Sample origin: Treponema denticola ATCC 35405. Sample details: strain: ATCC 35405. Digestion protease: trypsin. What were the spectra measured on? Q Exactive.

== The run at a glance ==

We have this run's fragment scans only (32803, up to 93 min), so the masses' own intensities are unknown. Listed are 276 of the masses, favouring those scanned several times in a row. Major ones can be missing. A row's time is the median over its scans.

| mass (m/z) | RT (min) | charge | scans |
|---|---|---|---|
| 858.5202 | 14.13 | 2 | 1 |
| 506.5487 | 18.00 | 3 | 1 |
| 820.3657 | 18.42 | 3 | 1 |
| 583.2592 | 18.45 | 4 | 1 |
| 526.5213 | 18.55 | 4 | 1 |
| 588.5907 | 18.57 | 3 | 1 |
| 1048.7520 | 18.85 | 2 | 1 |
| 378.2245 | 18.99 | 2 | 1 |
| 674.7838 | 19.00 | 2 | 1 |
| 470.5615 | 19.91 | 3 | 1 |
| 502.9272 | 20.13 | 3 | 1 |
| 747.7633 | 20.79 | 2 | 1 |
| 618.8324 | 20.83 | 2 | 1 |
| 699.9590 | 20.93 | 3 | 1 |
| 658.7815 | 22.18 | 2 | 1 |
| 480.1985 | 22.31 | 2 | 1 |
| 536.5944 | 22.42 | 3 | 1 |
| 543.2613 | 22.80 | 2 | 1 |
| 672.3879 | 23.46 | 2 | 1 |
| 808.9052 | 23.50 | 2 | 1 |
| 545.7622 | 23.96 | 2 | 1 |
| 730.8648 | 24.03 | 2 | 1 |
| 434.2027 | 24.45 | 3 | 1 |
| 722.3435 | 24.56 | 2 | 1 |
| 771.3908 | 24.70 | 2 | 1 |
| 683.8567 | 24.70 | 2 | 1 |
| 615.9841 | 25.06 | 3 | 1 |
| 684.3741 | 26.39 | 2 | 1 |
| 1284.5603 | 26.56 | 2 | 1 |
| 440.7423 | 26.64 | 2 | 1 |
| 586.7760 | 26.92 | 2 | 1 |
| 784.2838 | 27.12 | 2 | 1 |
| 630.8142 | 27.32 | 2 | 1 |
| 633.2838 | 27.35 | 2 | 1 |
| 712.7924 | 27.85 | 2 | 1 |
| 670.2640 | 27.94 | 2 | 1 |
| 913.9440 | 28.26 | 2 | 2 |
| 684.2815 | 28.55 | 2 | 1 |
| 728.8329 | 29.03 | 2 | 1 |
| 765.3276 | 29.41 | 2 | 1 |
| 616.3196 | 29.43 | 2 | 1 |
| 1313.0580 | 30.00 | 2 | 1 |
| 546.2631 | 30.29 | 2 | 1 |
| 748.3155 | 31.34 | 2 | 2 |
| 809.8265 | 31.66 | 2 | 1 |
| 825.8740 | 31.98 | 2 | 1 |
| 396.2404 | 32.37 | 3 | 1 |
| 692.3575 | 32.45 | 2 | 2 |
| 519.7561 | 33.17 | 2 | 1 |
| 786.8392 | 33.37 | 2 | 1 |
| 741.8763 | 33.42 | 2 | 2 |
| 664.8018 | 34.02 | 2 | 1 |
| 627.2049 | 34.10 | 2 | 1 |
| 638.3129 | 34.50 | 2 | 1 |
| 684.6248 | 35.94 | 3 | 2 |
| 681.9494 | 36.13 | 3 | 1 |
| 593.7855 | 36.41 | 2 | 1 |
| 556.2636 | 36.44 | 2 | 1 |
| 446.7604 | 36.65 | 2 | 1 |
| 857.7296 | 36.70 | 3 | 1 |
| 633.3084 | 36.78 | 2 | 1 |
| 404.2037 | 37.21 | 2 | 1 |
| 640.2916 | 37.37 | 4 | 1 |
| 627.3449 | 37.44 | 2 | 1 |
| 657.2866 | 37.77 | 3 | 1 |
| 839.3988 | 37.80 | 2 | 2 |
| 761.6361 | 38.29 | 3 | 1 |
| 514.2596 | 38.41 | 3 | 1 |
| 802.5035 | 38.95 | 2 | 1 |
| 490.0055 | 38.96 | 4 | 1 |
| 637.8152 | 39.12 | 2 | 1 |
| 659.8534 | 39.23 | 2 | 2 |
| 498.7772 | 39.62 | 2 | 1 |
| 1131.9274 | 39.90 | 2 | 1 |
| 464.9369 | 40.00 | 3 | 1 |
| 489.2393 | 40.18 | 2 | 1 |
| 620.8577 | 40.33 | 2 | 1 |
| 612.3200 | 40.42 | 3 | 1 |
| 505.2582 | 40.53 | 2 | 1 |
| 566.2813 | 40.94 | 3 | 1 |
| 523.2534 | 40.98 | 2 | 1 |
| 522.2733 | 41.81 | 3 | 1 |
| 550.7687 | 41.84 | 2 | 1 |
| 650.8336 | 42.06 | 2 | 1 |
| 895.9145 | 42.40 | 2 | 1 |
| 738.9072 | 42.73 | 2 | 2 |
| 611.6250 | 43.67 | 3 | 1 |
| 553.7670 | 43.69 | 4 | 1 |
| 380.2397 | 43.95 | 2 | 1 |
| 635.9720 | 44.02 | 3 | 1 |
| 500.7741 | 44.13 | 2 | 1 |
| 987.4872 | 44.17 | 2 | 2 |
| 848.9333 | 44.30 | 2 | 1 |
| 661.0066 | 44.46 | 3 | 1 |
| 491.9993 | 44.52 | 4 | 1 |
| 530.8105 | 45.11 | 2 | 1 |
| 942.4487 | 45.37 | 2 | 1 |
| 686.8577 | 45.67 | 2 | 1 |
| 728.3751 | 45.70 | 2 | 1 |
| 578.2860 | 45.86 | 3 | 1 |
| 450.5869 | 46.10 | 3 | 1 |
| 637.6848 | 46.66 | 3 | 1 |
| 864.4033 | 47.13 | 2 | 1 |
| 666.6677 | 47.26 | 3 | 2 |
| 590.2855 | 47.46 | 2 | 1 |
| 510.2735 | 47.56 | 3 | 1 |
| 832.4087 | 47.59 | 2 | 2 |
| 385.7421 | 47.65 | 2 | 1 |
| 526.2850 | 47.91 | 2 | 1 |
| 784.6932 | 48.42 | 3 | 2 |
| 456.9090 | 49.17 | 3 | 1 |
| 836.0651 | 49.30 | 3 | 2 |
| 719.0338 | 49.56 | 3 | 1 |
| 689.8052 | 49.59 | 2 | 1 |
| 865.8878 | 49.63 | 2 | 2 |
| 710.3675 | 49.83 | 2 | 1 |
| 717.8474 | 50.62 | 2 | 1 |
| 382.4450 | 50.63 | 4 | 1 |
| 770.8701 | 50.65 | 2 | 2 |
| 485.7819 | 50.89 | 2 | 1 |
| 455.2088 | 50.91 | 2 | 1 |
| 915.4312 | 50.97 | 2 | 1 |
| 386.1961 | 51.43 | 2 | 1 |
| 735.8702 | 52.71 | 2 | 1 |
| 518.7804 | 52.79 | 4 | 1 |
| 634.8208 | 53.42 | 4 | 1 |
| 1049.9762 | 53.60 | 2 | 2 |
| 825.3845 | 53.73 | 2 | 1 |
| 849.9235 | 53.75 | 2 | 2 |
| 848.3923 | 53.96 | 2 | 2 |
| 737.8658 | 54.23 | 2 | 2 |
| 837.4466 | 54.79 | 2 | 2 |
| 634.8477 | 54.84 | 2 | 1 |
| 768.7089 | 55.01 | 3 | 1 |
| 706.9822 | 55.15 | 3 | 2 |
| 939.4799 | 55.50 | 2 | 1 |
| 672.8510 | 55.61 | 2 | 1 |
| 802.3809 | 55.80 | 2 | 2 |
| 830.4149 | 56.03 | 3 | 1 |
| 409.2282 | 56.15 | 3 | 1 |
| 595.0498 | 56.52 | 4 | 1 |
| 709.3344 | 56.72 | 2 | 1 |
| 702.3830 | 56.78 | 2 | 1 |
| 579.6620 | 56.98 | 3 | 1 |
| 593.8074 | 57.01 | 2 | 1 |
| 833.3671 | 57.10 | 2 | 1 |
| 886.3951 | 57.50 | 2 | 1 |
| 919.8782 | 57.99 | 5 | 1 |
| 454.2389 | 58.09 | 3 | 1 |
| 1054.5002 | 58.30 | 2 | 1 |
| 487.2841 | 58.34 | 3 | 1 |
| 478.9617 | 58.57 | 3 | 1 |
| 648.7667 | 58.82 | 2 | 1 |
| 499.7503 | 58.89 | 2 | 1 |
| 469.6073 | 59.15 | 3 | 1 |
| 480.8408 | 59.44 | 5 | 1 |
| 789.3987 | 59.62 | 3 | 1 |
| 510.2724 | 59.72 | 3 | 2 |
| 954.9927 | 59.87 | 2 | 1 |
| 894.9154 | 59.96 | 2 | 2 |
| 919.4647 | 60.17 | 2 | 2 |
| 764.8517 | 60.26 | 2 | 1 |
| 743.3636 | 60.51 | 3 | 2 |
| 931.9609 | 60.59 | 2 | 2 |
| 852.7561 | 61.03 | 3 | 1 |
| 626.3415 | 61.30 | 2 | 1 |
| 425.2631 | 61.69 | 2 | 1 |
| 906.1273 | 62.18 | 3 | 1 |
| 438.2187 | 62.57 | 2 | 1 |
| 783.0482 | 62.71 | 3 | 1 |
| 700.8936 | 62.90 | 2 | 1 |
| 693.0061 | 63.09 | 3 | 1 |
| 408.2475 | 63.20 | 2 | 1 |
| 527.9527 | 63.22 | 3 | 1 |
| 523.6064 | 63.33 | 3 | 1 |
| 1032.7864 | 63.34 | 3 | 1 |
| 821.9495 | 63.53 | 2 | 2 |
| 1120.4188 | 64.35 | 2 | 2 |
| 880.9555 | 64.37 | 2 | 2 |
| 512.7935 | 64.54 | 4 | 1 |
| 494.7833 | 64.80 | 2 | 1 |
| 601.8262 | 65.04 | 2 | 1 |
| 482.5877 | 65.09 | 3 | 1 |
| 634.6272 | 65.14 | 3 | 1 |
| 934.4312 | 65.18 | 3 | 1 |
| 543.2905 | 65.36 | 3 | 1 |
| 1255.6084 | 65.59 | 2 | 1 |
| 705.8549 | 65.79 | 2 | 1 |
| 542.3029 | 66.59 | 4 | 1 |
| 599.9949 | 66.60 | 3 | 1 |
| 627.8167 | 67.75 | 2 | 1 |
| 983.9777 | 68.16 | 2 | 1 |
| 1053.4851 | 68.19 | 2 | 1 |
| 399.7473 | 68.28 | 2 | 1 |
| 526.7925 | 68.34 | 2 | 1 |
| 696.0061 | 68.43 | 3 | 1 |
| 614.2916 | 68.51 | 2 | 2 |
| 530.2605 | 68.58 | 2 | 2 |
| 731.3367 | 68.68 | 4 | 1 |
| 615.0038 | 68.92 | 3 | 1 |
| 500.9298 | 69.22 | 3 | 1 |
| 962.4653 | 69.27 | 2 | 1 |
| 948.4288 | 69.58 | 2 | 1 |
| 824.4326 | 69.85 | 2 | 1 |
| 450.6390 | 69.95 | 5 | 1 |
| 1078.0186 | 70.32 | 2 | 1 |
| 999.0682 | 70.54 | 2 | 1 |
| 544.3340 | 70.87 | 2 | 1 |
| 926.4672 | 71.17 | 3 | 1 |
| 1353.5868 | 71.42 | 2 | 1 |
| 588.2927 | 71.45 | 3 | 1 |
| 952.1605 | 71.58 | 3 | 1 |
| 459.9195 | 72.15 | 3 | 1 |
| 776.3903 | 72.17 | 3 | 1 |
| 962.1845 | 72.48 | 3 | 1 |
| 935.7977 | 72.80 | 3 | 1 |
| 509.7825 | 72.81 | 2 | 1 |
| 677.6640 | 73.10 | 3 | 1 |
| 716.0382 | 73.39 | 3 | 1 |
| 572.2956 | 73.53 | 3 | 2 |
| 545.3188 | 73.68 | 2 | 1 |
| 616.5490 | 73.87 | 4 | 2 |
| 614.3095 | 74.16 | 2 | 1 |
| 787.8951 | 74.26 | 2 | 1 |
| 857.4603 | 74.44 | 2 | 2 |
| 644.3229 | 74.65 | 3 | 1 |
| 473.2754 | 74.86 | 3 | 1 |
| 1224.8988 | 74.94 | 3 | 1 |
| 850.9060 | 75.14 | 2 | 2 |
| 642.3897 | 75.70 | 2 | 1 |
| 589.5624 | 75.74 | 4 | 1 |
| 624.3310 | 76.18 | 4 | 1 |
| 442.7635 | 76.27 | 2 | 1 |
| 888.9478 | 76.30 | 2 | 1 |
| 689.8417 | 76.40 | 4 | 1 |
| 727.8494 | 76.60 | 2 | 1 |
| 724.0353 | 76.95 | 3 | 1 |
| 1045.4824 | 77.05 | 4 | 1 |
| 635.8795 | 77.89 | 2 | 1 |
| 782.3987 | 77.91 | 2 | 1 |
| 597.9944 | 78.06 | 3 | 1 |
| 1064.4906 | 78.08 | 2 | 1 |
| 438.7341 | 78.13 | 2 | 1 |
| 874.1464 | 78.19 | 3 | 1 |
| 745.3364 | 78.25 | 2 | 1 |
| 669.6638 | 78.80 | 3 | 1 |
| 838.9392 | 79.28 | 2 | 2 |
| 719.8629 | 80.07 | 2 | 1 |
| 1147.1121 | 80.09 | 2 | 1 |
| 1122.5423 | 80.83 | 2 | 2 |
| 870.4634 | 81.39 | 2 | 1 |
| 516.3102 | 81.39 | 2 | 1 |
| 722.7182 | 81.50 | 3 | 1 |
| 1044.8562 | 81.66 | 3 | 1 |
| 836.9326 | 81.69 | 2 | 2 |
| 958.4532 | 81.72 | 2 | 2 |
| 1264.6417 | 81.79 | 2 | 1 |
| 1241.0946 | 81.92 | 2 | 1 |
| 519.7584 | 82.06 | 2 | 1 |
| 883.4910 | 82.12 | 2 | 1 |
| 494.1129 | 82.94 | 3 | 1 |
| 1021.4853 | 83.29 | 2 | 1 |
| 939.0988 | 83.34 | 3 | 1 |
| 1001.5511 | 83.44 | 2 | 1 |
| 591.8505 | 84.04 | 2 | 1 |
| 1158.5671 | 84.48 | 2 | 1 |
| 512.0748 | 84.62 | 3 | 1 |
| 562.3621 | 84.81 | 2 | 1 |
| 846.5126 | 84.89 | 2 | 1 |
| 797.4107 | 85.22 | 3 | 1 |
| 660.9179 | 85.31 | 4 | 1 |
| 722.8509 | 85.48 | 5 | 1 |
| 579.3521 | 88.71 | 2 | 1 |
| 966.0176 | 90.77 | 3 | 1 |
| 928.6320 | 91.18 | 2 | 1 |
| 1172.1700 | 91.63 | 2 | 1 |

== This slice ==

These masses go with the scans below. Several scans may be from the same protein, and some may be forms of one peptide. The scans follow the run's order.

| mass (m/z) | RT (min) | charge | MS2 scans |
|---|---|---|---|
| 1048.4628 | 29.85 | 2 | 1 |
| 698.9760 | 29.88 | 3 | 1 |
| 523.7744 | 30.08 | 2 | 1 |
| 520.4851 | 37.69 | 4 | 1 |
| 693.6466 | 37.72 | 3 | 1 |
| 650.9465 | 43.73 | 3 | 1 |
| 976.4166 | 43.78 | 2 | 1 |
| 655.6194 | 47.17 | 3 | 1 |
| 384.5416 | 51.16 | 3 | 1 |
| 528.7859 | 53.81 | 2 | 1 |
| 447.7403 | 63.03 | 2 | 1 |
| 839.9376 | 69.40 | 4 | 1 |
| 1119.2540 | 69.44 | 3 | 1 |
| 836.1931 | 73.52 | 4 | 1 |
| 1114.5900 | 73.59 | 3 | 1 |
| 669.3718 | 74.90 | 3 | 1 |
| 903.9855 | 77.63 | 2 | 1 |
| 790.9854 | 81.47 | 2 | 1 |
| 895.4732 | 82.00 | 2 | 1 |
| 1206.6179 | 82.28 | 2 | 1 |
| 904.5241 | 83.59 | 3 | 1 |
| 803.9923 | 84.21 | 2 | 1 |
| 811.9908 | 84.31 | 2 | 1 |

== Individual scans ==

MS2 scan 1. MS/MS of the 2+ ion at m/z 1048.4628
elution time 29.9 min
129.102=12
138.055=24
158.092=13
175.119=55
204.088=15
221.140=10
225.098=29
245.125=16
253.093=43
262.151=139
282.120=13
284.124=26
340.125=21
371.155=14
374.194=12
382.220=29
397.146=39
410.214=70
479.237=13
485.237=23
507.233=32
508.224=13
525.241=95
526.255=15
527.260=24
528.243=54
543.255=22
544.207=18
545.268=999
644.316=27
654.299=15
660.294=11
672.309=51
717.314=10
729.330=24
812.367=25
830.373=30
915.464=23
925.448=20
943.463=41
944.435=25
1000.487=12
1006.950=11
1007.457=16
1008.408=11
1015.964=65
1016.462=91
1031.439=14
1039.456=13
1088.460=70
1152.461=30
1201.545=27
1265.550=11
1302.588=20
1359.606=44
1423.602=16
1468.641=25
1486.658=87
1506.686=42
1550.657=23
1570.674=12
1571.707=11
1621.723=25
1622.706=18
Shortlist: {"KGSHDFGTIGSGGSM[+15.9949]DPGESR isolated at M+1": 0.99}
Source protein: Oligopeptide/dipeptide ABC transporter, peptide-binding protein (TDE_1273, Q73N82)
Annotated peaks: 158.092 y1-NH3, 175.119 y1, 225.098 int. SH, 245.125 y2-NH3, 253.093 int. HD, 262.151 y2, 282.120 int. GSH, 284.124 int. PGE, 340.125 int. SHD, 371.155 int. PGES, 382.220 a4, 397.146 int. GSHD, 410.214 b4, 507.233 b5-H2O, 525.241 b5, 527.260 y5-H2O, 528.243 y5-NH3, 545.268 y5, 644.316 a6, 654.299 b6-H2O, 660.294 y6, 672.309 b6, 729.330 b7, 812.367 b8-H2O, 830.373 b8, 915.464 a9, 925.448 b9-H2O, 943.463 b9, 1000.487 b10, 1008.408 y10, 1015.964 prec-CH4SO++, 1016.462 prec-CH4SO++ iso1, 1031.439 y11-CH4SO, 1039.456 prec-NH3++, 1088.460 y12-CH4SO, 1152.461 y12, 1201.545 b13, 1265.550 y13, 1302.588 y14-CH4SO, 1359.606 y15-CH4SO, 1423.602 y15, 1486.658 b16-CH4SO, 1506.686 y16-CH4SO, 1550.657 b16, 1570.674 y16

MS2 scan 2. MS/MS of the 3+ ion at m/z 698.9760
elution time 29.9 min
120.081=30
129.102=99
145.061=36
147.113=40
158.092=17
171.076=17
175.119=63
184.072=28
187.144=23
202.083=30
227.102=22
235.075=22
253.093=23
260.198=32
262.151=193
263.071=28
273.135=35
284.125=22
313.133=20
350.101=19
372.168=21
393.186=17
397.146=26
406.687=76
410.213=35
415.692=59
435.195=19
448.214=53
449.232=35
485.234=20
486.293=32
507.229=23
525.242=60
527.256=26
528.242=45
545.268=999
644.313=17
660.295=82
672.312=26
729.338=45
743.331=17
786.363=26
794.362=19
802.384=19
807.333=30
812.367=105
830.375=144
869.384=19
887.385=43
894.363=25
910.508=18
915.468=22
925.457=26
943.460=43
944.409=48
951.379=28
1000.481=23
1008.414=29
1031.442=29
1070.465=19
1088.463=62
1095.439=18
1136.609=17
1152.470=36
Shortlist: {"KGSHDFGTIGSGGSM[+15.9949]DPGESR": 0.99}
Source protein: Oligopeptide/dipeptide ABC transporter, peptide-binding protein (TDE_1273, Q73N82)
Annotated peaks: 120.081 Imm-F, 145.061 int. GS, 158.092 y1-NH3, 175.119 y1, 184.072 int. GSG-H2O, 202.083 int. GSG, 235.075 int. SM[+15.9949], 253.093 int. HD, 262.151 y2, 263.071 int. M[+15.9949]D, 273.135 y5++, 284.125 int. PGE, 350.101 int. SM[+15.9949]D, 393.186 b4-NH3, 397.146 int. GSHD, 406.687 b8-H2O++, 410.213 b4, 415.692 b8++, 448.214 y4, 507.229 b5-H2O, 525.242 b5, 527.256 y5-H2O, 528.242 y5-NH3, 545.268 y5, 644.313 a6, 660.295 y6, 672.312 b6, 729.338 b7, 743.331 y7-CH4SO, 802.384 a8, 807.333 y7, 812.367 b8-H2O, 830.375 b8, 887.385 y9-CH4SO, 894.363 y8, 915.468 a9, 925.457 b9-H2O, 943.460 b9, 944.409 y10-CH4SO, 951.379 y9, 1000.481 b10, 1008.414 y10, 1031.442 y11-CH4SO, 1088.463 y12-CH4SO, 1095.439 y11, 1152.470 y12

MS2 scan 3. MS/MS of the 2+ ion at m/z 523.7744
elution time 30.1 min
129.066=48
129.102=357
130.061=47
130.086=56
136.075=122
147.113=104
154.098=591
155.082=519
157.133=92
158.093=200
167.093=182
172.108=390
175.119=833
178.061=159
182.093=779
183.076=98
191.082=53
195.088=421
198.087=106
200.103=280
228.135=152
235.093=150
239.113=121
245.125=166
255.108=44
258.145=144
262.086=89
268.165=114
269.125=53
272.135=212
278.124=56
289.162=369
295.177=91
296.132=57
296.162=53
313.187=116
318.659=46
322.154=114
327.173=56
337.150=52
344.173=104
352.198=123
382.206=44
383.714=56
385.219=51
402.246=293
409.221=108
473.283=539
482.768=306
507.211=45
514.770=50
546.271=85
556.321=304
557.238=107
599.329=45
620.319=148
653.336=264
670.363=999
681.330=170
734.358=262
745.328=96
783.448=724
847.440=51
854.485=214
Shortlist: {"QAINM[+15.9949]ALNR": 0.99}
Source protein: Oligopeptide/dipeptide ABC transporter, peptide-binding protein (TDE_1273, Q73N82)
Annotated peaks: 158.093 y1-NH3, 172.108 a2, 175.119 y1, 182.093 b2-H2O, 183.076 b2-NH3, 200.103 b2, 272.135 y2-NH3, 289.162 y2, 295.177 b3-H2O, 296.162 b3-NH3, 313.187 b3, 385.219 y3-NH3, 402.246 y3, 409.221 b4-H2O, 473.283 y4, 514.770 prec-H2O++, 556.321 y5-CH4SO, 557.238 b5-NH3, 620.319 y5, 670.363 y6-CH4SO, 734.358 y6, 783.448 y7-CH4SO, 847.440 y7, 854.485 y8-CH4SO

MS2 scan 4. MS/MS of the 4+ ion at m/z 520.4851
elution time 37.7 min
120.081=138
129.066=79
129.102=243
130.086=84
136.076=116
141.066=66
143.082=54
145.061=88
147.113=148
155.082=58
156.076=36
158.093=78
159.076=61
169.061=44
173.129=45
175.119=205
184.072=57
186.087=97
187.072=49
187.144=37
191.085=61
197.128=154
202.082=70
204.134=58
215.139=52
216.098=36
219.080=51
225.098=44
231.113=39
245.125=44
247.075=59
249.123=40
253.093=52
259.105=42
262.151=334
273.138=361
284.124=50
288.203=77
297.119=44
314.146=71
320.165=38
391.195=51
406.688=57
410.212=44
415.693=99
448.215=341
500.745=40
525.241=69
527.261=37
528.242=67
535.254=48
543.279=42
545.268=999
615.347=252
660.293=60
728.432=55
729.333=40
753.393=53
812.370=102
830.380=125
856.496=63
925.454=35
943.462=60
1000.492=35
Against scan 2, the neutral mass is about 15.99 Da lighter. Recurring here: scan 2's b9, b10, y1, y2, y4, y5, y5++ and y6.
Shortlist: {"KGSHDFGTIGSGGSMDPGESR": 0.99}
Source protein: Oligopeptide/dipeptide ABC transporter, peptide-binding protein (TDE_1273, Q73N82)
Annotated peaks: 120.081 Imm-F, 141.066 int. GT-H2O, 145.061 int. GS, 155.082 int. PG, 158.093 y1-NH3, 159.076 int. GT, 169.061 int. GE-H2O, 175.119 y1, 184.072 int. GSG-H2O, 187.072 int. GE, 187.144 int. TI-CO, 191.085 int. SM-CO, 197.128 int. TI-H2O, 202.082 int. GSG, 215.139 int. TI, 216.098 y4-NH3++, 219.080 int. SM, 225.098 int. SH, 245.125 y2-NH3, 247.075 int. MD, 253.093 int. HD, 259.105 int. GSGG, 262.151 y2, 273.138 y5++, 284.124 int. PGE, 391.195 y3, 406.688 b8-H2O++, 410.212 b4, 415.693 b8++, 448.215 y4, 500.745 b10++, 525.241 b5, 527.261 y5-H2O, 528.242 y5-NH3, 535.254 b11-H2O++, 545.268 y5, 660.293 y6, 729.333 b7, 812.370 b8-H2O, 830.380 b8, 925.454 b9-H2O, 943.462 b9, 1000.492 b10

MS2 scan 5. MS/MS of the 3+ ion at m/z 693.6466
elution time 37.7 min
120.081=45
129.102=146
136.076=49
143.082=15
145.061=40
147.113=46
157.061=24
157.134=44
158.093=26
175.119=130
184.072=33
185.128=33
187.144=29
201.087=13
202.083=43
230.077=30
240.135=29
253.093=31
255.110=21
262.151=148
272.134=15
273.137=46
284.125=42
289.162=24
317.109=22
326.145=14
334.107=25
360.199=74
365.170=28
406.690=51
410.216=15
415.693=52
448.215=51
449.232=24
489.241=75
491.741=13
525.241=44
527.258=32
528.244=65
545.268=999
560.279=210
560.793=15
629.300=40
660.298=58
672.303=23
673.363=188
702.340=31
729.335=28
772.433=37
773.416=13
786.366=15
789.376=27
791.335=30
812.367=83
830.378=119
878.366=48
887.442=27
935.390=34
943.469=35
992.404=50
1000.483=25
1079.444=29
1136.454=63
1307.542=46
Same neutral mass as scan 4, at another charge and at about the same time. Recurring here: scan 4's b9, b10, y1, y2, y4, y5, y5++ and y6.
Shortlist: {"KGSHDFGTIGSGGSMDPGESR": 0.99}
Source protein: Oligopeptide/dipeptide ABC transporter, peptide-binding protein (TDE_1273, Q73N82)
Annotated peaks: 120.081 Imm-F, 145.061 int. GS, 158.093 y1-NH3, 175.119 y1, 184.072 int. GSG-H2O, 202.083 int. GSG, 253.093 int. HD, 262.151 y2, 273.137 y5++, 284.125 int. PGE, 334.107 int. SMD, 365.170 b7++, 406.690 b8-H2O++, 410.216 b4, 415.693 b8++, 448.215 y4, 491.741 b10-H2O++, 525.241 b5, 527.258 y5-H2O, 528.244 y5-NH3, 545.268 y5, 660.298 y6, 672.303 b6, 729.335 b7, 791.335 y7, 812.367 b8-H2O, 830.378 b8, 878.366 y8, 935.390 y9, 943.469 b9, 992.404 y10, 1000.483 b10, 1079.444 y11, 1136.454 y12

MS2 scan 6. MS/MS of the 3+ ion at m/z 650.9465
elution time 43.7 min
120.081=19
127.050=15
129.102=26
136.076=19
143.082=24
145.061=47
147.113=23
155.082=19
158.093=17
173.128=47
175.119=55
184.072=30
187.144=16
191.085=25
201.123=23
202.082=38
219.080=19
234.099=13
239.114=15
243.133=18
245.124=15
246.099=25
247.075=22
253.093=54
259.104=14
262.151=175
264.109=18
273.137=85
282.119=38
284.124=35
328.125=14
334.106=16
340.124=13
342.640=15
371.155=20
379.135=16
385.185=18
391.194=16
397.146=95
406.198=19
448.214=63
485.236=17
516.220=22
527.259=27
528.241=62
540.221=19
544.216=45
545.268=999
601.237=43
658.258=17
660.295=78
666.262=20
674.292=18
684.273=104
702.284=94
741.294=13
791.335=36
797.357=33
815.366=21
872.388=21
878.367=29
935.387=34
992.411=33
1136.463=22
Against scan 4, the neutral mass is about 128.09 Da lighter. Shared peaks include that scan's y1, y2, y3, y4, y5, y5++ and y6. Moved by the same mass: scan 4's b4 to 282.119 (b3 here), b5 to 397.146 (b4 here), b7 to 601.237 (b6 here), b8 to 702.284 (b7 here), b9 to 815.366 (b8 here).
Shortlist: {"GSHDFGTIGSGGSMDPGESR": 0.99}
Source protein: Oligopeptide/dipeptide ABC transporter, peptide-binding protein (TDE_1273, Q73N82)
Annotated peaks: 120.081 Imm-F, 127.050 b2-H2O, 145.061 b2, 155.082 int. PG, 158.093 y1-NH3, 175.119 y1, 184.072 int. GSG-H2O, 191.085 int. SM-CO, 202.082 int. GSG, 219.080 int. SM, 245.124 y2-NH3, 247.075 int. MD, 253.093 int. HD, 259.104 int. GSGG, 262.151 y2, 264.109 b3-H2O, 273.137 y5++, 282.119 b3, 284.124 int. PGE, 334.106 int. SMD, 340.124 int. SHD, 342.640 b7-H2O++, 371.155 int. PGES, 379.135 b4-H2O, 391.194 y3, 397.146 b4, 448.214 y4, 516.220 a5, 527.259 y5-H2O, 528.241 y5-NH3, 540.221 y11++, 544.216 b5, 545.268 y5, 601.237 b6, 660.295 y6, 674.292 a7, 684.273 b7-H2O, 702.284 b7, 791.335 y7, 797.357 b8-H2O, 815.366 b8, 872.388 b9, 878.367 y8, 935.387 y9, 992.411 y10, 1136.463 y12

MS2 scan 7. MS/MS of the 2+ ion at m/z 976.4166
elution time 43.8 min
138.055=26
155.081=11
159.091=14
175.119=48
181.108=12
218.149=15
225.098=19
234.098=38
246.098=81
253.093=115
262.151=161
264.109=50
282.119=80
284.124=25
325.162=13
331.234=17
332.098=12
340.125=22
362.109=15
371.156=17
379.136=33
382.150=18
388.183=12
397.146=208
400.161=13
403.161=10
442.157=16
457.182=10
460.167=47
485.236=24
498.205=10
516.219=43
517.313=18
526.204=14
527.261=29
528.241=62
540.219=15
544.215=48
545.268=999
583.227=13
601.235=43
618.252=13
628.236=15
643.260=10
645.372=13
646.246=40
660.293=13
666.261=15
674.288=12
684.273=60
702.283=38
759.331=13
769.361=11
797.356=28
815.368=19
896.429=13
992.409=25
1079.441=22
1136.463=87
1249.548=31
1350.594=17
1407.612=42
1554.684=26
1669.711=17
Shortlist: {"GSHDFGTIGSGGSMDPGESR isolated at M+1": 0.99}
Source protein: Oligopeptide/dipeptide ABC transporter, peptide-binding protein (TDE_1273, Q73N82)
Annotated peaks: 155.081 int. PG, 175.119 y1, 225.098 int. SH, 253.093 int. HD, 262.151 y2, 264.109 b3-H2O, 282.119 b3, 284.124 int. PGE, 340.125 int. SHD, 371.156 int. PGES, 379.136 b4-H2O, 397.146 b4, 400.161 int. HDF, 457.182 int. HDFG, 516.219 a5, 526.204 b5-H2O, 527.261 y5-H2O, 528.241 y5-NH3, 540.219 y11++, 544.215 b5, 545.268 y5, 583.227 b6-H2O, 601.235 b6, 660.293 y6, 674.288 a7, 684.273 b7-H2O, 702.283 b7, 797.356 b8-H2O, 815.368 b8, 992.409 y10, 1079.441 y11, 1136.463 y12, 1249.548 y13, 1350.594 y14, 1407.612 y15, 1554.684 y16, 1669.711 y17

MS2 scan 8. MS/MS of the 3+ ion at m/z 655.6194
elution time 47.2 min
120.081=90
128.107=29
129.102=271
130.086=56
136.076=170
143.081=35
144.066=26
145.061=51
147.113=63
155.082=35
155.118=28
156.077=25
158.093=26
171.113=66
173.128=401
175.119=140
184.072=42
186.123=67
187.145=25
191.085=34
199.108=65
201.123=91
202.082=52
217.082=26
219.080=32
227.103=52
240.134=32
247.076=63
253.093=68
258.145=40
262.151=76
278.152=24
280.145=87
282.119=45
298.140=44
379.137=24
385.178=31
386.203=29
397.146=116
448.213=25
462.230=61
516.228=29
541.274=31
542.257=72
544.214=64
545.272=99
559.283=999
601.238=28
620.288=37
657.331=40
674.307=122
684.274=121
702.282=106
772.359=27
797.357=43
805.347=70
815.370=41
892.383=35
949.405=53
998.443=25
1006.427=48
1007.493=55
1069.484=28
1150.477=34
Compared with scan 6, this peptide measures about 14.02 Da heavier. The peaks in common include that scan's b3, b4, b5, b6, b7, b8, y1 and y2. Moved by the same mass, divided by the ion's charge: that scan's y4 to 462.230, y5 to 559.283, y5++ to 280.145, y6 to 674.307, y7 to 805.347.
Shortlist: {"GSHDFGTIGSGGSMDPGE[+14.0157]SR": 0.85}
Source protein: Oligopeptide/dipeptide ABC transporter, peptide-binding protein (TDE_1273, Q73N82)
Annotated peaks: 120.081 Imm-F, 145.061 b2, 155.082 int. PG, 158.093 y1-NH3, 171.113 int. IG, 175.119 y1, 184.072 int. GSG-H2O, 191.085 int. SM-CO, 202.082 int. GSG, 219.080 int. SM, 240.134 int. IGS-H2O, 247.076 int. MD, 253.093 int. HD, 258.145 int. IGS, 262.151 y2, 280.145 y5++, 282.119 b3, 298.140 int. PGE[+14.0157], 379.137 b4-H2O, 397.146 b4, 462.230 y4, 541.274 y5-H2O, 542.257 y5-NH3, 544.214 b5, 559.283 y5, 601.238 b6, 674.307 y6, 684.274 b7-H2O, 702.282 b7, 797.357 b8-H2O, 805.347 y7, 815.370 b8, 892.383 y8, 949.405 y9, 1006.427 y10, 1150.477 y12

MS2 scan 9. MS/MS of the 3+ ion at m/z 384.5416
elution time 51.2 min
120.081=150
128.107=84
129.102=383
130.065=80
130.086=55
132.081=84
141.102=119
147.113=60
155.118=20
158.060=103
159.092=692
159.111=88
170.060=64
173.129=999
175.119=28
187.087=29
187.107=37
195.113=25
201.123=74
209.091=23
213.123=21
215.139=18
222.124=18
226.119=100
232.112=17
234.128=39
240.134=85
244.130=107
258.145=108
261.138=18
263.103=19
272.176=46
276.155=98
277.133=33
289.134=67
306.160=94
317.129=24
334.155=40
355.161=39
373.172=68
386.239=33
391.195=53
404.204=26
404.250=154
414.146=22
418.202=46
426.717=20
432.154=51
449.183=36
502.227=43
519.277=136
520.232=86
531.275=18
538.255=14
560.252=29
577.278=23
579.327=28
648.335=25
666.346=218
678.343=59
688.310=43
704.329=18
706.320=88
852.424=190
Shortlist: {"VSIWFDKEK": 0.99}
Source protein: Oligopeptide/dipeptide ABC transporter, peptide-binding protein (TDE_1273, Q73N82)
Annotated peaks: 120.081 Imm-F, 129.102 y1-H2O, 130.086 y1-NH3, 147.113 y1, 159.092 Imm-W, 159.111 a2, 187.107 b2, 258.145 y2-H2O, 276.155 y2, 355.161 int. DKE-H2O, 373.172 int. DKE, 386.239 y3-H2O, 391.195 int. FDK, 404.250 y3, 418.202 y6-NH3++, 426.717 y6++, 449.183 int. WFD, 519.277 y4, 577.278 int. WFDK, 648.335 y5-H2O, 666.346 y5, 852.424 y6

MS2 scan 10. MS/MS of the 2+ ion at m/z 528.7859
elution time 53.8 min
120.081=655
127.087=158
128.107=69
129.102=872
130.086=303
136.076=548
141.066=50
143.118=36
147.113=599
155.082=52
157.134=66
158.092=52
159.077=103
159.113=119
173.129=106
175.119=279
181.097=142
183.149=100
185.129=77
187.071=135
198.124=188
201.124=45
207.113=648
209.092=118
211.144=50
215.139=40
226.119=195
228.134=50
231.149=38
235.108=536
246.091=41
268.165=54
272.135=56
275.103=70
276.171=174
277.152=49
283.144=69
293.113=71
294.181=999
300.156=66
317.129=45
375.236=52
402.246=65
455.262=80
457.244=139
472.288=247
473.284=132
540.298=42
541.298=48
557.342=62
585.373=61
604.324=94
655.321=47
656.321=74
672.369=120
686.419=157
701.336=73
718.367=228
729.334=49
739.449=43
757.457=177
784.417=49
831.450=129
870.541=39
Relative to scan 3, the neutral mass is about 10.02 Da heavier. The peaks in common include that scan's y1, y3 and y4.
Shortlist: {"[+26.0157]-QAINMALNR": 0.85}
Source protein: Oligopeptide/dipeptide ABC transporter, peptide-binding protein (TDE_1273, Q73N82)
Annotated peaks: 127.087 a1, 155.082 b1, 158.092 y1-NH3, 175.119 y1, 198.124 a2, 209.092 b2-NH3, 226.119 b2, 272.135 y2-NH3, 402.246 y3, 473.284 y4, 604.324 y5, 655.321 b6, 701.336 y6-NH3, 718.367 y6, 831.450 y7

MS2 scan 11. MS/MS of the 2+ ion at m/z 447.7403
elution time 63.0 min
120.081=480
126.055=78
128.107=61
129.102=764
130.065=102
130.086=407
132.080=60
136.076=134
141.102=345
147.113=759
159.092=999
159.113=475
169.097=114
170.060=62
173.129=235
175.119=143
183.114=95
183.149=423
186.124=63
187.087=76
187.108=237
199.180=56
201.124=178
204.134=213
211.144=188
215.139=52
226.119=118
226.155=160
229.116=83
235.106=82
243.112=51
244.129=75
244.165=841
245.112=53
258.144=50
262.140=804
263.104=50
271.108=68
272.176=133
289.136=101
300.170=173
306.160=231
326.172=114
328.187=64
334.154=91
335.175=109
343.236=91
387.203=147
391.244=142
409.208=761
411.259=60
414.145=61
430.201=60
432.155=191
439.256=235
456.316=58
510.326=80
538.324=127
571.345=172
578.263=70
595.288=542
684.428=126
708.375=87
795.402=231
Compared with scan 9, the neutral mass is about 257.14 Da lighter. Shared peaks include scan 9's b2 and y1. Shifted by that mass: that scan's y4 to 262.140 (y2 here), y5 to 409.208 (y3 here), y6 to 595.288 (y4 here).
Shortlist: {"VSIWFDK": 0.99}
Source protein: Oligopeptide/dipeptide ABC transporter, peptide-binding protein (TDE_1273, Q73N82)
Annotated peaks: 120.081 Imm-F, 129.102 y1-H2O, 130.086 y1-NH3, 147.113 y1, 159.092 Imm-W, 159.113 a2, 169.097 b2-H2O, 173.129 int. SI-CO, 183.114 int. SI-H2O, 187.108 b2, 201.124 int. SI, 235.106 int. FD-CO, 244.129 y2-H2O, 245.112 y2-NH3, 262.140 y2, 263.104 int. FD, 272.176 int. IW-CO, 300.170 int. IW, 306.160 int. WF-CO, 334.154 int. WF, 387.203 int. SIW, 409.208 y3, 578.263 y4-NH3, 595.288 y4, 708.375 y5, 795.402 y6
Further peaks fit a co-eluting peptide: IPLDLVPK [z=2] - 211.144 b2, 244.165 y2, 343.236 y3, 439.256 b4, 456.316 y4, 571.345 y5, 684.428 y6

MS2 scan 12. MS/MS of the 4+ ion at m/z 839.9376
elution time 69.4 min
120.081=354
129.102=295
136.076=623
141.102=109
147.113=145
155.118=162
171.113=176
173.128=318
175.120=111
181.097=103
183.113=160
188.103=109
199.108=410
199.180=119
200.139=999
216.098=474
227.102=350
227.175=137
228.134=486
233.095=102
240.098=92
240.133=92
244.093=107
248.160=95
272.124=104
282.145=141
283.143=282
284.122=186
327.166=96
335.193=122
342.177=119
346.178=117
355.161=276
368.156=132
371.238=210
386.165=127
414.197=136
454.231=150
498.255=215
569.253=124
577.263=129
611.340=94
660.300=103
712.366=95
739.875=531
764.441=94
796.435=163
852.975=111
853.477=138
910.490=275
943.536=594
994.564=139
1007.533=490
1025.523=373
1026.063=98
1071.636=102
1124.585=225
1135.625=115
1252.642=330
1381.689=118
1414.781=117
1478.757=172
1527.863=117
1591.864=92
Shortlist: {"NINTTSVPTTN[+0.9840]YTMLIINTQKPYM[+15.9949]TKPVR": 0.65, "NINTTSVPTTNYTMLIINTQKPYM[+15.9949]TKPVR isolated at M+1": 0.25}
The 1 Da shift has two readings: isotope or deamidation.
Source protein: Oligopeptide/dipeptide ABC transporter, peptide-binding protein (TDE_1273, Q73N82)
Annotated peaks under the best match: 136.076 Imm-Y, 175.120 y1, 200.139 a2, 228.134 b2, 342.177 b3, 346.178 int. TML, 371.238 y3, 712.366 b7-H2O, 796.435 y13++, 852.975 y14++, 853.477 y14++ iso1, 910.490 y7, 943.536 y8-CH4SO, 1007.533 y8, 1071.636 y9-CH4SO, 1135.625 y9, 1414.781 y12-CH4SO, 1527.863 y13-CH4SO, 1591.864 y13

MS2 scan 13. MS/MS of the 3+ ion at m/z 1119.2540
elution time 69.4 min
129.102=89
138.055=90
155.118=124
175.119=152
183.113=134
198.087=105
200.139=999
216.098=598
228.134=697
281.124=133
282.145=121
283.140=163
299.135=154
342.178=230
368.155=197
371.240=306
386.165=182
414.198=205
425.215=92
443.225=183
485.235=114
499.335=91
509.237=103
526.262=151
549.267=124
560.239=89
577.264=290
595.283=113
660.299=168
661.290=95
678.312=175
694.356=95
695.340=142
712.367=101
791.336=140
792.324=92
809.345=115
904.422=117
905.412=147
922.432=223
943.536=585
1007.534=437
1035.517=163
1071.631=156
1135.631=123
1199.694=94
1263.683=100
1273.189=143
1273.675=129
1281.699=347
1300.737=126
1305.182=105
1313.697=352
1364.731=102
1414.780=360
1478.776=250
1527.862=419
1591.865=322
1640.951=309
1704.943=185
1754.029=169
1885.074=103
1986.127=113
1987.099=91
Shortlist: {"NINTTSVPTTNYTMLIINTQKPYM[+15.9949]TKPVR": 0.99}
Source protein: Oligopeptide/dipeptide ABC transporter, peptide-binding protein (TDE_1273, Q73N82)
Annotated peaks: 175.119 y1, 200.139 a2, 228.134 b2, 342.178 b3, 371.240 y3, 414.198 int. PTTN, 425.215 b4-H2O, 443.225 b4, 499.335 y4, 526.262 b5-H2O, 577.264 int. PTTNY, 678.312 int. PTTNYT, 712.367 b7-H2O, 943.536 y8-CH4SO, 1007.534 y8, 1071.631 y9-CH4SO, 1135.631 y9, 1199.694 y10-CH4SO, 1263.683 y10, 1281.699 y22-CH4SO++, 1300.737 y11-CH4SO, 1313.697 y22++, 1364.731 y11, 1414.780 y12-CH4SO, 1478.776 y12, 1527.862 y13-CH4SO, 1591.865 y13, 1640.951 y14-CH4SO, 1704.943 y14, 1754.029 y15-CH4SO, 1885.074 y16-CH4SO, 1986.127 y17-CH4SO

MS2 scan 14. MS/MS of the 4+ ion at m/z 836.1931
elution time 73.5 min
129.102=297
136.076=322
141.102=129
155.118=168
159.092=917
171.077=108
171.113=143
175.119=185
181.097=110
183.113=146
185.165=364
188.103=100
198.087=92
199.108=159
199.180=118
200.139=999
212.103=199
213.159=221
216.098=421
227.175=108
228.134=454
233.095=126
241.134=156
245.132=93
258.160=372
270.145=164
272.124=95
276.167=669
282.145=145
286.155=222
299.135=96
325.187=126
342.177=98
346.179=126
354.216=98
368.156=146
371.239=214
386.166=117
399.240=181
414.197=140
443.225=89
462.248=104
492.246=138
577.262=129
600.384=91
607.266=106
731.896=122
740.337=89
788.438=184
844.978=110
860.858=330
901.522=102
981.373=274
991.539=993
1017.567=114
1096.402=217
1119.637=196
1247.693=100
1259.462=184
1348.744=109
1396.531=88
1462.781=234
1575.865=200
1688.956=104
Shortlist: {"NINTTSVPTTNYTMLIINTQKPYMTKPVR isolated at M+2": 0.98}
Source protein: Oligopeptide/dipeptide ABC transporter, peptide-binding protein (TDE_1273, Q73N82)
Annotated peaks: 136.076 Imm-Y, 175.119 y1, 200.139 a2, 228.134 b2, 342.177 b3, 346.179 int. TML, 354.216 y3-NH3, 371.239 y3, 414.197 int. PTTN, 443.225 b4, 577.262 int. PTTNY, 600.384 y5, 731.896 y12++, 788.438 y13++, 844.978 y14++, 901.522 y15++, 991.539 y8, 1017.567 y17++, 1119.637 y9, 1247.693 y10, 1348.744 y11, 1462.781 y12, 1575.865 y13, 1688.956 y14

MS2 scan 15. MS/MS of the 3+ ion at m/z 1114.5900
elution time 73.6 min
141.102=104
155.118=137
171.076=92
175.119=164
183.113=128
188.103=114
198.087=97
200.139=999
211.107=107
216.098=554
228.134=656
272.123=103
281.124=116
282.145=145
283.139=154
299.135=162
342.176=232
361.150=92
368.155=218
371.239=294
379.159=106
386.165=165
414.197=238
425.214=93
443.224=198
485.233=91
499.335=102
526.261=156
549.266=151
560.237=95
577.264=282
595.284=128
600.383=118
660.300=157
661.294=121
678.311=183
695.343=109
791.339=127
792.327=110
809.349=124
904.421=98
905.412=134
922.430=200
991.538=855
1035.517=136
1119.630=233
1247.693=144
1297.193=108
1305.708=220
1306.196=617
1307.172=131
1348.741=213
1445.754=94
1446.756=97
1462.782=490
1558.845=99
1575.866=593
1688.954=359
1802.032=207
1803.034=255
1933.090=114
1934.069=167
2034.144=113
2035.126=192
Shortlist: {"NINTTSVPTTNYTMLIINTQKPYMTKPVR isolated at M+2": 0.95}
Source protein: Oligopeptide/dipeptide ABC transporter, peptide-binding protein (TDE_1273, Q73N82)
Annotated peaks: 175.119 y1, 188.103 int. NT-CO, 198.087 int. NT-H2O, 200.139 a2, 211.107 b2-NH3, 216.098 int. NT, 228.134 b2, 342.176 b3, 361.150 int. TNY-H2O, 371.239 y3, 379.159 int. TNY, 414.197 int. PTTN, 425.214 b4-H2O, 443.224 b4, 499.335 y4, 526.261 b5-H2O, 577.264 int. PTTNY, 600.383 y5, 678.311 int. PTTNYT, 991.538 y8, 1119.630 y9, 1247.693 y10, 1348.741 y11, 1445.754 y12-NH3, 1446.756 y12-NH3 iso1, 1462.782 y12, 1558.845 y13-NH3, 1575.866 y13, 1688.954 y14, 1802.032 y15, 1803.034 y15 iso1, 1933.090 y16

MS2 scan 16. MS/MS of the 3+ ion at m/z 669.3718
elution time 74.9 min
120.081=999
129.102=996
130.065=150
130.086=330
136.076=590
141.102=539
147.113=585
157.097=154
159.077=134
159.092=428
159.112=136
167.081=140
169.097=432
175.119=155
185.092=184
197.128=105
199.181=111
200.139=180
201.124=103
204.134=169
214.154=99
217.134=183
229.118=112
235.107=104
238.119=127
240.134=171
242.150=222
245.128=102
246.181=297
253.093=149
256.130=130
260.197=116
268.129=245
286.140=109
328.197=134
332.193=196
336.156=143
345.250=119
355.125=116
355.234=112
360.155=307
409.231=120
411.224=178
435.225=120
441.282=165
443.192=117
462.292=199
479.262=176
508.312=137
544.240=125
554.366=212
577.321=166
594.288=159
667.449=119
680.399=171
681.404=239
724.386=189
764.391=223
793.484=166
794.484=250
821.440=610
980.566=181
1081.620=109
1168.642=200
Shortlist: {"AKQILIQENFPFDTTLK": 0.99}
Source protein: Oligopeptide/dipeptide ABC transporter, peptide-binding protein (TDE_1273, Q73N82)
Annotated peaks: 120.081 Imm-F, 129.102 y1-H2O, 130.086 y1-NH3, 147.113 y1, 200.139 b2, 260.197 y2, 328.197 b3, 355.234 int. QIL, 360.155 int. PFD, 411.224 y7++, 441.282 b4, 462.292 y4, 554.366 b5, 577.321 y5, 667.449 b6, 724.386 y6, 764.391 b13-NH3++, 821.440 y7, 1168.642 b10-NH3
Further peaks fit a co-eluting peptide: APSTWLTAYVVK [z=2] - 169.097 b2, 246.181 y2, 256.130 b3, 345.250 y3, 508.312 y4, 680.399 y6, 793.484 y7

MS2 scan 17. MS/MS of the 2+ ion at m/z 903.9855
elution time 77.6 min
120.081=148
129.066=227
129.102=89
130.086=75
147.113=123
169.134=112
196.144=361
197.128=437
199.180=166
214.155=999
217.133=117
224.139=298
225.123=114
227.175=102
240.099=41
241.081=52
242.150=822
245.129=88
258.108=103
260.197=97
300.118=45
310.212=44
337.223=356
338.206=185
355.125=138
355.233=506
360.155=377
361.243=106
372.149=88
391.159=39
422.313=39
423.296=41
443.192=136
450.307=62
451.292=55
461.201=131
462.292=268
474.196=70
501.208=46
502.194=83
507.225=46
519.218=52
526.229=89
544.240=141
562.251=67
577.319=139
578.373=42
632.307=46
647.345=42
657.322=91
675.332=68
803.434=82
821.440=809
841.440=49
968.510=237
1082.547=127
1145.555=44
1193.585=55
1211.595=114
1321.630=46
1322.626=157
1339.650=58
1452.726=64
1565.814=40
Compared with scan 16, the neutral mass is about 199.14 Da lighter. The peaks in common include scan 16's y1, y2, y4, y5 and y7. Moved by the same mass: that scan's b4 to 242.150 (b2 here), b5 to 355.233 (b3 here).
Shortlist: {"QILIQENFPFDTTLK": 0.99}
Source protein: Oligopeptide/dipeptide ABC transporter, peptide-binding protein (TDE_1273, Q73N82)
Annotated peaks: 120.081 Imm-F, 129.102 y1-H2O, 130.086 y1-NH3, 147.113 y1, 199.180 int. IL-CO, 214.155 a2, 217.133 int. FP-CO, 224.139 b2-H2O, 225.123 b2-NH3, 227.175 int. IL, 240.099 int. QE-H2O, 242.150 b2, 245.129 int. FP, 258.108 int. QE, 260.197 y2, 337.223 b3-H2O, 338.206 b3-NH3, 355.233 b3, 360.155 int. PFD, 361.243 y3, 372.149 int. QEN, 391.159 int. ENF, 450.307 b4-H2O, 451.292 b4-NH3, 461.201 int. PFDT, 462.292 y4, 507.225 int. FPFD, 519.218 int. QENF, 562.251 int. PFDTT, 577.319 y5, 675.332 int. PFDTTL, 803.434 y7-H2O, 821.440 y7, 968.510 y8, 1082.547 y9, 1193.585 y10-H2O, 1211.595 y10, 1321.630 y11-H2O, 1322.626 y11-NH3, 1339.650 y11, 1452.726 y12, 1565.814 y13

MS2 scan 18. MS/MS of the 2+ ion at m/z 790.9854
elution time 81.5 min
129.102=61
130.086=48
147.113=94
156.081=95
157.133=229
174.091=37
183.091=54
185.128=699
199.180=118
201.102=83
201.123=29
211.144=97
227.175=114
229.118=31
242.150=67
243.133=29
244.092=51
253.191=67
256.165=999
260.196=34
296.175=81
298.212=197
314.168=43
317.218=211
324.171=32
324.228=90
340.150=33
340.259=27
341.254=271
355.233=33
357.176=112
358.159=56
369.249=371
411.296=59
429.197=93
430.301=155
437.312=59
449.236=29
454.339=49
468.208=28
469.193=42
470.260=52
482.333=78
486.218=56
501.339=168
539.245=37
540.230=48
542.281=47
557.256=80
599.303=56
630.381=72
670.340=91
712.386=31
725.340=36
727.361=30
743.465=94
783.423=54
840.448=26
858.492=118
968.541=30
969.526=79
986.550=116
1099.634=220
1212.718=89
Shortlist: {"LAALIIQDLEAIGLK": 0.99}
Source protein: Oligopeptide/dipeptide ABC transporter, peptide-binding protein (TDE_1273, Q73N82)
Annotated peaks: 129.102 y1-H2O, 130.086 y1-NH3, 147.113 y1, 157.133 a2, 185.128 b2, 199.180 int. LI-CO, 201.123 int. DL-CO, 227.175 int. LI, 229.118 int. DL, 242.150 int. IQ, 243.133 int. LE, 244.092 int. QD, 256.165 b3, 260.196 y2, 298.212 int. ALI, 314.168 int. LEA, 317.218 y3, 340.150 int. DLE-H2O, 340.259 int. LII, 341.254 a4, 355.233 int. IIQ, 357.176 int. IQD, 358.159 int. DLE, 369.249 b4, 411.296 int. ALII, 429.197 int. DLEA, 430.301 y4, 454.339 a5, 470.260 int. IIQD, 482.333 b5, 486.218 int. QDLE, 501.339 y5, 630.381 y6, 743.465 y7, 858.492 y8, 968.541 y9-H2O, 969.526 y9-NH3, 986.550 y9, 1099.634 y10, 1212.718 y11

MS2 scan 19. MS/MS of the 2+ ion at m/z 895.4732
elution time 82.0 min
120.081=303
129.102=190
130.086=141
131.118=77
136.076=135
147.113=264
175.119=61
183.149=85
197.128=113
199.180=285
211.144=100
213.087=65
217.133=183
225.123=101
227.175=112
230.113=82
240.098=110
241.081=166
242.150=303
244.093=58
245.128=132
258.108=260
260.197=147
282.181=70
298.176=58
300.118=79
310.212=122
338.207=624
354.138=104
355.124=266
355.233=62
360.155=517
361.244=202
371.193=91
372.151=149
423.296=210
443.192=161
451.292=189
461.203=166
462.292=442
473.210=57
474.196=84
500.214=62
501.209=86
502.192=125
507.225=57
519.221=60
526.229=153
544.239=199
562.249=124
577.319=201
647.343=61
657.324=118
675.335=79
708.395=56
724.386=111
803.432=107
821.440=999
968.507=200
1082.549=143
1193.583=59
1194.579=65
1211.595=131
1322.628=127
Compared with scan 17, the neutral mass is about 17.02 Da lighter. Recurring here: that scan's y2, y3, y4, y5, y7, y8, y9 and y10. Shifted by that mass: scan 17's b2 to 225.123, b3 to 338.207.
Shortlist: {"[-17.0265]-QILIQENFPFDTTLK": 0.99}
Source protein: Oligopeptide/dipeptide ABC transporter, peptide-binding protein (TDE_1273, Q73N82)
Annotated peaks: 120.081 Imm-F, 129.102 y1-H2O, 130.086 y1-NH3, 147.113 y1, 197.128 a2, 199.180 int. IL-CO, 217.133 int. FP-CO, 225.123 b2, 227.175 int. IL, 230.113 int. QE-CO, 240.098 int. QE-H2O, 242.150 int. IQ, 244.093 int. EN, 245.128 int. FP, 258.108 int. QE, 260.197 y2, 310.212 a3, 338.207 b3, 354.138 int. QEN-H2O, 355.233 int. LIQ, 360.155 int. PFD, 361.244 y3, 371.193 int. IQE, 372.151 int. QEN, 423.296 a4, 451.292 b4, 461.203 int. PFDT, 462.292 y4, 507.225 int. FPFD, 519.221 int. QENF, 562.249 int. PFDTT, 577.319 y5, 675.335 int. PFDTTL, 708.395 b6, 724.386 y6, 803.432 y7-H2O, 821.440 y7, 968.507 y8, 1082.549 y9, 1193.583 y10-H2O, 1194.579 y10-H2O iso1, 1211.595 y10, 1322.628 y11-NH3

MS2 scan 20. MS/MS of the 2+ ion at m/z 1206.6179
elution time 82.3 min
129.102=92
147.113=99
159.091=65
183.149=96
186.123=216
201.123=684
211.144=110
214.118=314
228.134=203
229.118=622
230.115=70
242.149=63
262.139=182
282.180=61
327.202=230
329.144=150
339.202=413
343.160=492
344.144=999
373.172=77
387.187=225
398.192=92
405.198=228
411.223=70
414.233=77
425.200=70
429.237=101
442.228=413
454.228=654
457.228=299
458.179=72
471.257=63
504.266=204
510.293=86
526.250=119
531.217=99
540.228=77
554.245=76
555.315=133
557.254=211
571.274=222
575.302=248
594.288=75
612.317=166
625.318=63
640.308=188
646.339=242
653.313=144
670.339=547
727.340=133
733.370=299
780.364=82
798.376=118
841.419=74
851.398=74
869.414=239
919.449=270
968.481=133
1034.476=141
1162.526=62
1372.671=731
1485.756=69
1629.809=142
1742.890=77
Shortlist: {"DIDINVLGSIPLQDWSAAVE[+14.0157]DK": 0.90}
Source protein: Oligopeptide/dipeptide ABC transporter, peptide-binding protein (TDE_1273, Q73N82)
Annotated peaks: 129.102 y1-H2O, 147.113 y1, 159.091 Imm-W, 183.149 int. IP-CO, 186.123 int. NV-CO, 201.123 a2, 211.144 int. IP, 214.118 int. NV, 228.134 int. IN, 229.118 b2, 230.115 int. SAA, 242.149 int. LQ, 262.139 y2, 327.202 int. INV, 339.202 int. PLQ, 343.160 int. DIN, 344.144 b3, 387.187 y3-H2O, 405.198 y3, 442.228 int. DINV, 454.228 int. PLQD, 457.228 b4, 504.266 y4, 554.245 b5-NH3, 571.274 b5, 575.302 y5, 640.308 int. PLQDW, 646.339 y6, 653.313 b6-NH3, 670.339 b6, 727.340 int. PLQDWS, 733.370 y7, 919.449 y8, 1034.476 y9, 1162.526 y10, 1372.671 y12, 1485.756 y13, 1629.809 y15, 1742.890 y16

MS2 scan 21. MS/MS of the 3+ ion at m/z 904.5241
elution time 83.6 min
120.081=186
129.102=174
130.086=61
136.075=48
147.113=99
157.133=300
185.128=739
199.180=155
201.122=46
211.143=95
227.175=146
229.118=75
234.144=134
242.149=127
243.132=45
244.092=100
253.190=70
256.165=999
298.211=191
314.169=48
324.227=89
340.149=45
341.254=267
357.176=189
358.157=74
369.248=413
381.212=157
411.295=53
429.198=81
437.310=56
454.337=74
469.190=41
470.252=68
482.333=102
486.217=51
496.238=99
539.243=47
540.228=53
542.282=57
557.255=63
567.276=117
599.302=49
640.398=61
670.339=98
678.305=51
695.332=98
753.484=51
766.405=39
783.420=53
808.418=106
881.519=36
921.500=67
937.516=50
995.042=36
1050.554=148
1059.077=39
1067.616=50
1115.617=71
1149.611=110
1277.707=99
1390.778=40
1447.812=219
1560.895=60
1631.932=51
Compared with scan 18, this peptide measures about 1130.59 Da heavier. Shared peaks include that scan's b2, b3, b4, b5 and y1. Shifted by that mass: scan 18's y2 to 1390.778 (y12 here), y3 to 1447.812 (y13 here), y4 to 1560.895 (y14 here), y5 to 1631.932 (y15 here).
Shortlist: {"LAALIIQDLEAIGLKVEIIQADFSK": 0.99}
Source protein: Oligopeptide/dipeptide ABC transporter, peptide-binding protein (TDE_1273, Q73N82)
Annotated peaks: 120.081 Imm-F, 129.102 y1-H2O, 130.086 y1-NH3, 147.113 y1, 157.133 a2, 185.128 b2, 199.180 int. LI-CO, 201.122 int. DL-CO, 227.175 int. LI, 229.118 int. DL, 234.144 y2, 242.149 int. IQ, 243.132 int. LE, 244.092 int. QD, 256.165 b3, 298.211 int. ALI, 314.169 int. LEA, 340.149 int. DLE-H2O, 341.254 a4, 357.176 int. IQD, 358.157 int. DLE, 369.248 b4, 381.212 y3, 411.295 int. ALII, 429.198 int. DLEA, 454.337 a5, 482.333 b5, 486.217 int. QDLE, 496.238 y4, 567.276 y5, 678.305 y6-NH3, 695.332 y6, 808.418 y7, 921.500 y8, 995.042 y18++, 1059.077 y19++, 1115.617 y20++, 1149.611 y10, 1277.707 y11, 1390.778 y12, 1447.812 y13, 1560.895 y14, 1631.932 y15

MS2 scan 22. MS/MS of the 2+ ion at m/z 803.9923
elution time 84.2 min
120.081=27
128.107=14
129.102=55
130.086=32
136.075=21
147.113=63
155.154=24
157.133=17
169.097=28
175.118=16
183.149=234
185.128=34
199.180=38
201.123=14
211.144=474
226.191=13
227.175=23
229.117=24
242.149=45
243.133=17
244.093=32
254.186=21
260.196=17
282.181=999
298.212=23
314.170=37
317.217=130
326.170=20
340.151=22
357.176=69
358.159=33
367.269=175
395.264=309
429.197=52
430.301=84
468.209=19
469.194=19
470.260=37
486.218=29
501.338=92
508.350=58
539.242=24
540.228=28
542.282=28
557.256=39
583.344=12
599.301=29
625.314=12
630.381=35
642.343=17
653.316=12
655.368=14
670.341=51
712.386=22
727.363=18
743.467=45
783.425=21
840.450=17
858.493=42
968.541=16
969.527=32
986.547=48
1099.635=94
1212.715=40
Compared with scan 18, the neutral mass is about 26.01 Da heavier. Recurring here: that scan's y4, y5, y6, y7, y8, y9, y10 and y11. Moved by the same mass: scan 18's b2 to 211.144, b3 to 282.181, b4 to 395.264, b5 to 508.350.
Shortlist: {"[+26.0157]-LAALIIQDLEAIGLK": 0.90}
Source protein: Oligopeptide/dipeptide ABC transporter, peptide-binding protein (TDE_1273, Q73N82)
Annotated peaks: 129.102 y1-H2O, 130.086 y1-NH3, 147.113 y1, 157.133 int. AL-CO, 183.149 a2, 185.128 int. AL, 199.180 int. LI-CO, 201.123 int. DL-CO, 211.144 b2, 227.175 int. LI, 229.117 int. DL, 242.149 int. IQ, 243.133 int. LE, 244.093 int. QD, 254.186 a3, 260.196 y2, 282.181 b3, 298.212 int. ALI, 314.170 int. LEA, 317.217 y3, 340.151 int. DLE-H2O, 357.176 int. IQD, 358.159 int. DLE, 367.269 a4, 395.264 b4, 429.197 int. DLEA, 430.301 y4, 470.260 int. IIQD, 486.218 int. QDLE, 501.338 y5, 508.350 b5, 630.381 y6, 743.467 y7, 858.493 y8, 968.541 y9-H2O, 969.527 y9-NH3, 986.547 y9, 1099.635 y10, 1212.715 y11

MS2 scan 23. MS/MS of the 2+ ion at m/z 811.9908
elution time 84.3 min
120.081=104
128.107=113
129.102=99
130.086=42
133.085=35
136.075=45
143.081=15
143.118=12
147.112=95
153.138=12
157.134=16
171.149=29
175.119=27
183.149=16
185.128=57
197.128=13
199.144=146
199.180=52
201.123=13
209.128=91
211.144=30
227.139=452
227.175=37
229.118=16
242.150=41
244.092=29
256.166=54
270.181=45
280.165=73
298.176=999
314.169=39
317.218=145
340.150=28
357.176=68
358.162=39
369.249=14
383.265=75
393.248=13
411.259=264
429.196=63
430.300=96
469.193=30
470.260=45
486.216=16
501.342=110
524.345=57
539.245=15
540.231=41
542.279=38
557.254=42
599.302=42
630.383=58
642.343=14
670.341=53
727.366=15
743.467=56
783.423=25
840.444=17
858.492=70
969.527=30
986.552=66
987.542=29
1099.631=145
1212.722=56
Compared with scan 18, the neutral mass is about 42.01 Da heavier. Shared peaks include scan 18's y4, y5, y6, y7, y8, y9, y10 and y11. Shifted by that mass: scan 18's b2 to 227.139, b3 to 298.176, b4 to 411.259, b5 to 524.345.
Shortlist: {"[+42.0106]-LAALIIQDLEAIGLK": 0.85}
Source protein: Oligopeptide/dipeptide ABC transporter, peptide-binding protein (TDE_1273, Q73N82)
Annotated peaks: 128.107 a1, 129.102 y1-H2O, 130.086 y1-NH3, 143.081 int. AA, 147.112 y1, 157.134 int. AL-CO, 185.128 int. AL, 199.144 a2, 199.180 int. LI-CO, 201.123 int. DL-CO, 209.128 b2-H2O, 227.139 b2, 227.175 int. LI, 229.118 int. DL, 242.150 int. IQ, 244.092 int. QD, 256.166 int. AAL, 270.181 a3, 280.165 b3-H2O, 298.176 b3, 314.169 int. LEA, 317.218 y3, 340.150 int. DLE-H2O, 357.176 int. IQD, 358.162 int. DLE, 369.249 int. AALI, 383.265 a4, 393.248 b4-H2O, 411.259 b4, 429.196 int. DLEA, 430.300 y4, 470.260 int. IIQD, 486.216 int. QDLE, 501.342 y5, 524.345 b5, 630.383 y6, 743.467 y7, 858.492 y8, 969.527 y9-NH3, 986.552 y9, 1099.631 y10, 1212.722 y11

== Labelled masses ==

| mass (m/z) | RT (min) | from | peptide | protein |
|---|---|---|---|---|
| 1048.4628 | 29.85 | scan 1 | KGSHDFGTIGSGGSM[+15.9949]DPGESR isolated at M+1 | Oligopeptide/dipeptide ABC transporter, peptide-binding protein (Q73N82) |
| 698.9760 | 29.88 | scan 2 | KGSHDFGTIGSGGSM[+15.9949]DPGESR | Oligopeptide/dipeptide ABC transporter, peptide-binding protein (Q73N82) |
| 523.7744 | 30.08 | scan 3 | QAINM[+15.9949]ALNR | Oligopeptide/dipeptide ABC transporter, peptide-binding protein (Q73N82) |
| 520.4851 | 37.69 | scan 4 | KGSHDFGTIGSGGSMDPGESR | Oligopeptide/dipeptide ABC transporter, peptide-binding protein (Q73N82) |
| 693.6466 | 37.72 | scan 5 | KGSHDFGTIGSGGSMDPGESR | Oligopeptide/dipeptide ABC transporter, peptide-binding protein (Q73N82) |
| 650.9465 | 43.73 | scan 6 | GSHDFGTIGSGGSMDPGESR | Oligopeptide/dipeptide ABC transporter, peptide-binding protein (Q73N82) |
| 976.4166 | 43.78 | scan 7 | GSHDFGTIGSGGSMDPGESR isolated at M+1 | Oligopeptide/dipeptide ABC transporter, peptide-binding protein (Q73N82) |
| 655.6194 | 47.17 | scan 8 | GSHDFGTIGSGGSMDPGE[+14.0157]SR | Oligopeptide/dipeptide ABC transporter, peptide-binding protein (Q73N82) |
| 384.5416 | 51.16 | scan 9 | VSIWFDKEK | Oligopeptide/dipeptide ABC transporter, peptide-binding protein (Q73N82) |
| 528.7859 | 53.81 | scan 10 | [+26.0157]-QAINMALNR | Oligopeptide/dipeptide ABC transporter, peptide-binding protein (Q73N82) |
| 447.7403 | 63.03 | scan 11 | VSIWFDK | Oligopeptide/dipeptide ABC transporter, peptide-binding protein (Q73N82) |
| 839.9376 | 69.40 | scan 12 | NINTTSVPTTN[+0.9840]YTMLIINTQKPYM[+15.9949]TKPVR (uncertain) | Oligopeptide/dipeptide ABC transporter, peptide-binding protein (Q73N82) |
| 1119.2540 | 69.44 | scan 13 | NINTTSVPTTNYTMLIINTQKPYM[+15.9949]TKPVR | Oligopeptide/dipeptide ABC transporter, peptide-binding protein (Q73N82) |
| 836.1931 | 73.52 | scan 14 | NINTTSVPTTNYTMLIINTQKPYMTKPVR isolated at M+2 | Oligopeptide/dipeptide ABC transporter, peptide-binding protein (Q73N82) |
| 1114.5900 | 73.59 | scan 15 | NINTTSVPTTNYTMLIINTQKPYMTKPVR isolated at M+2 | Oligopeptide/dipeptide ABC transporter, peptide-binding protein (Q73N82) |
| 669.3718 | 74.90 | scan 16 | AKQILIQENFPFDTTLK | Oligopeptide/dipeptide ABC transporter, peptide-binding protein (Q73N82) |
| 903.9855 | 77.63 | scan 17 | QILIQENFPFDTTLK | Oligopeptide/dipeptide ABC transporter, peptide-binding protein (Q73N82) |
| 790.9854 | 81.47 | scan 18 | LAALIIQDLEAIGLK | Oligopeptide/dipeptide ABC transporter, peptide-binding protein (Q73N82) |
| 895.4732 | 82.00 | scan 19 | [-17.0265]-QILIQENFPFDTTLK | Oligopeptide/dipeptide ABC transporter, peptide-binding protein (Q73N82) |
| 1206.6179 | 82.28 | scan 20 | DIDINVLGSIPLQDWSAAVE[+14.0157]DK | Oligopeptide/dipeptide ABC transporter, peptide-binding protein (Q73N82) |
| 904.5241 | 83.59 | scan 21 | LAALIIQDLEAIGLKVEIIQADFSK | Oligopeptide/dipeptide ABC transporter, peptide-binding protein (Q73N82) |
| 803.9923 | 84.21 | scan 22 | [+26.0157]-LAALIIQDLEAIGLK | Oligopeptide/dipeptide ABC transporter, peptide-binding protein (Q73N82) |
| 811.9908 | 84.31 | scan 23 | [+42.0106]-LAALIIQDLEAIGLK | Oligopeptide/dipeptide ABC transporter, peptide-binding protein (Q73N82) |

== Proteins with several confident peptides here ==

- Scans 1, 2, 3, 4, 5, 6, 7, 8, 9, 10, 11, 12, 13, 14, 15, 16, 17, 18, 19, 20, 21, 22 and 23: 11 peptides of Oligopeptide/dipeptide ABC transporter, peptide-binding protein (TDE_1273, Q73N82). These scans cover residues 265-324, 354-379, 391-415 and 422-442 of its 531 residues.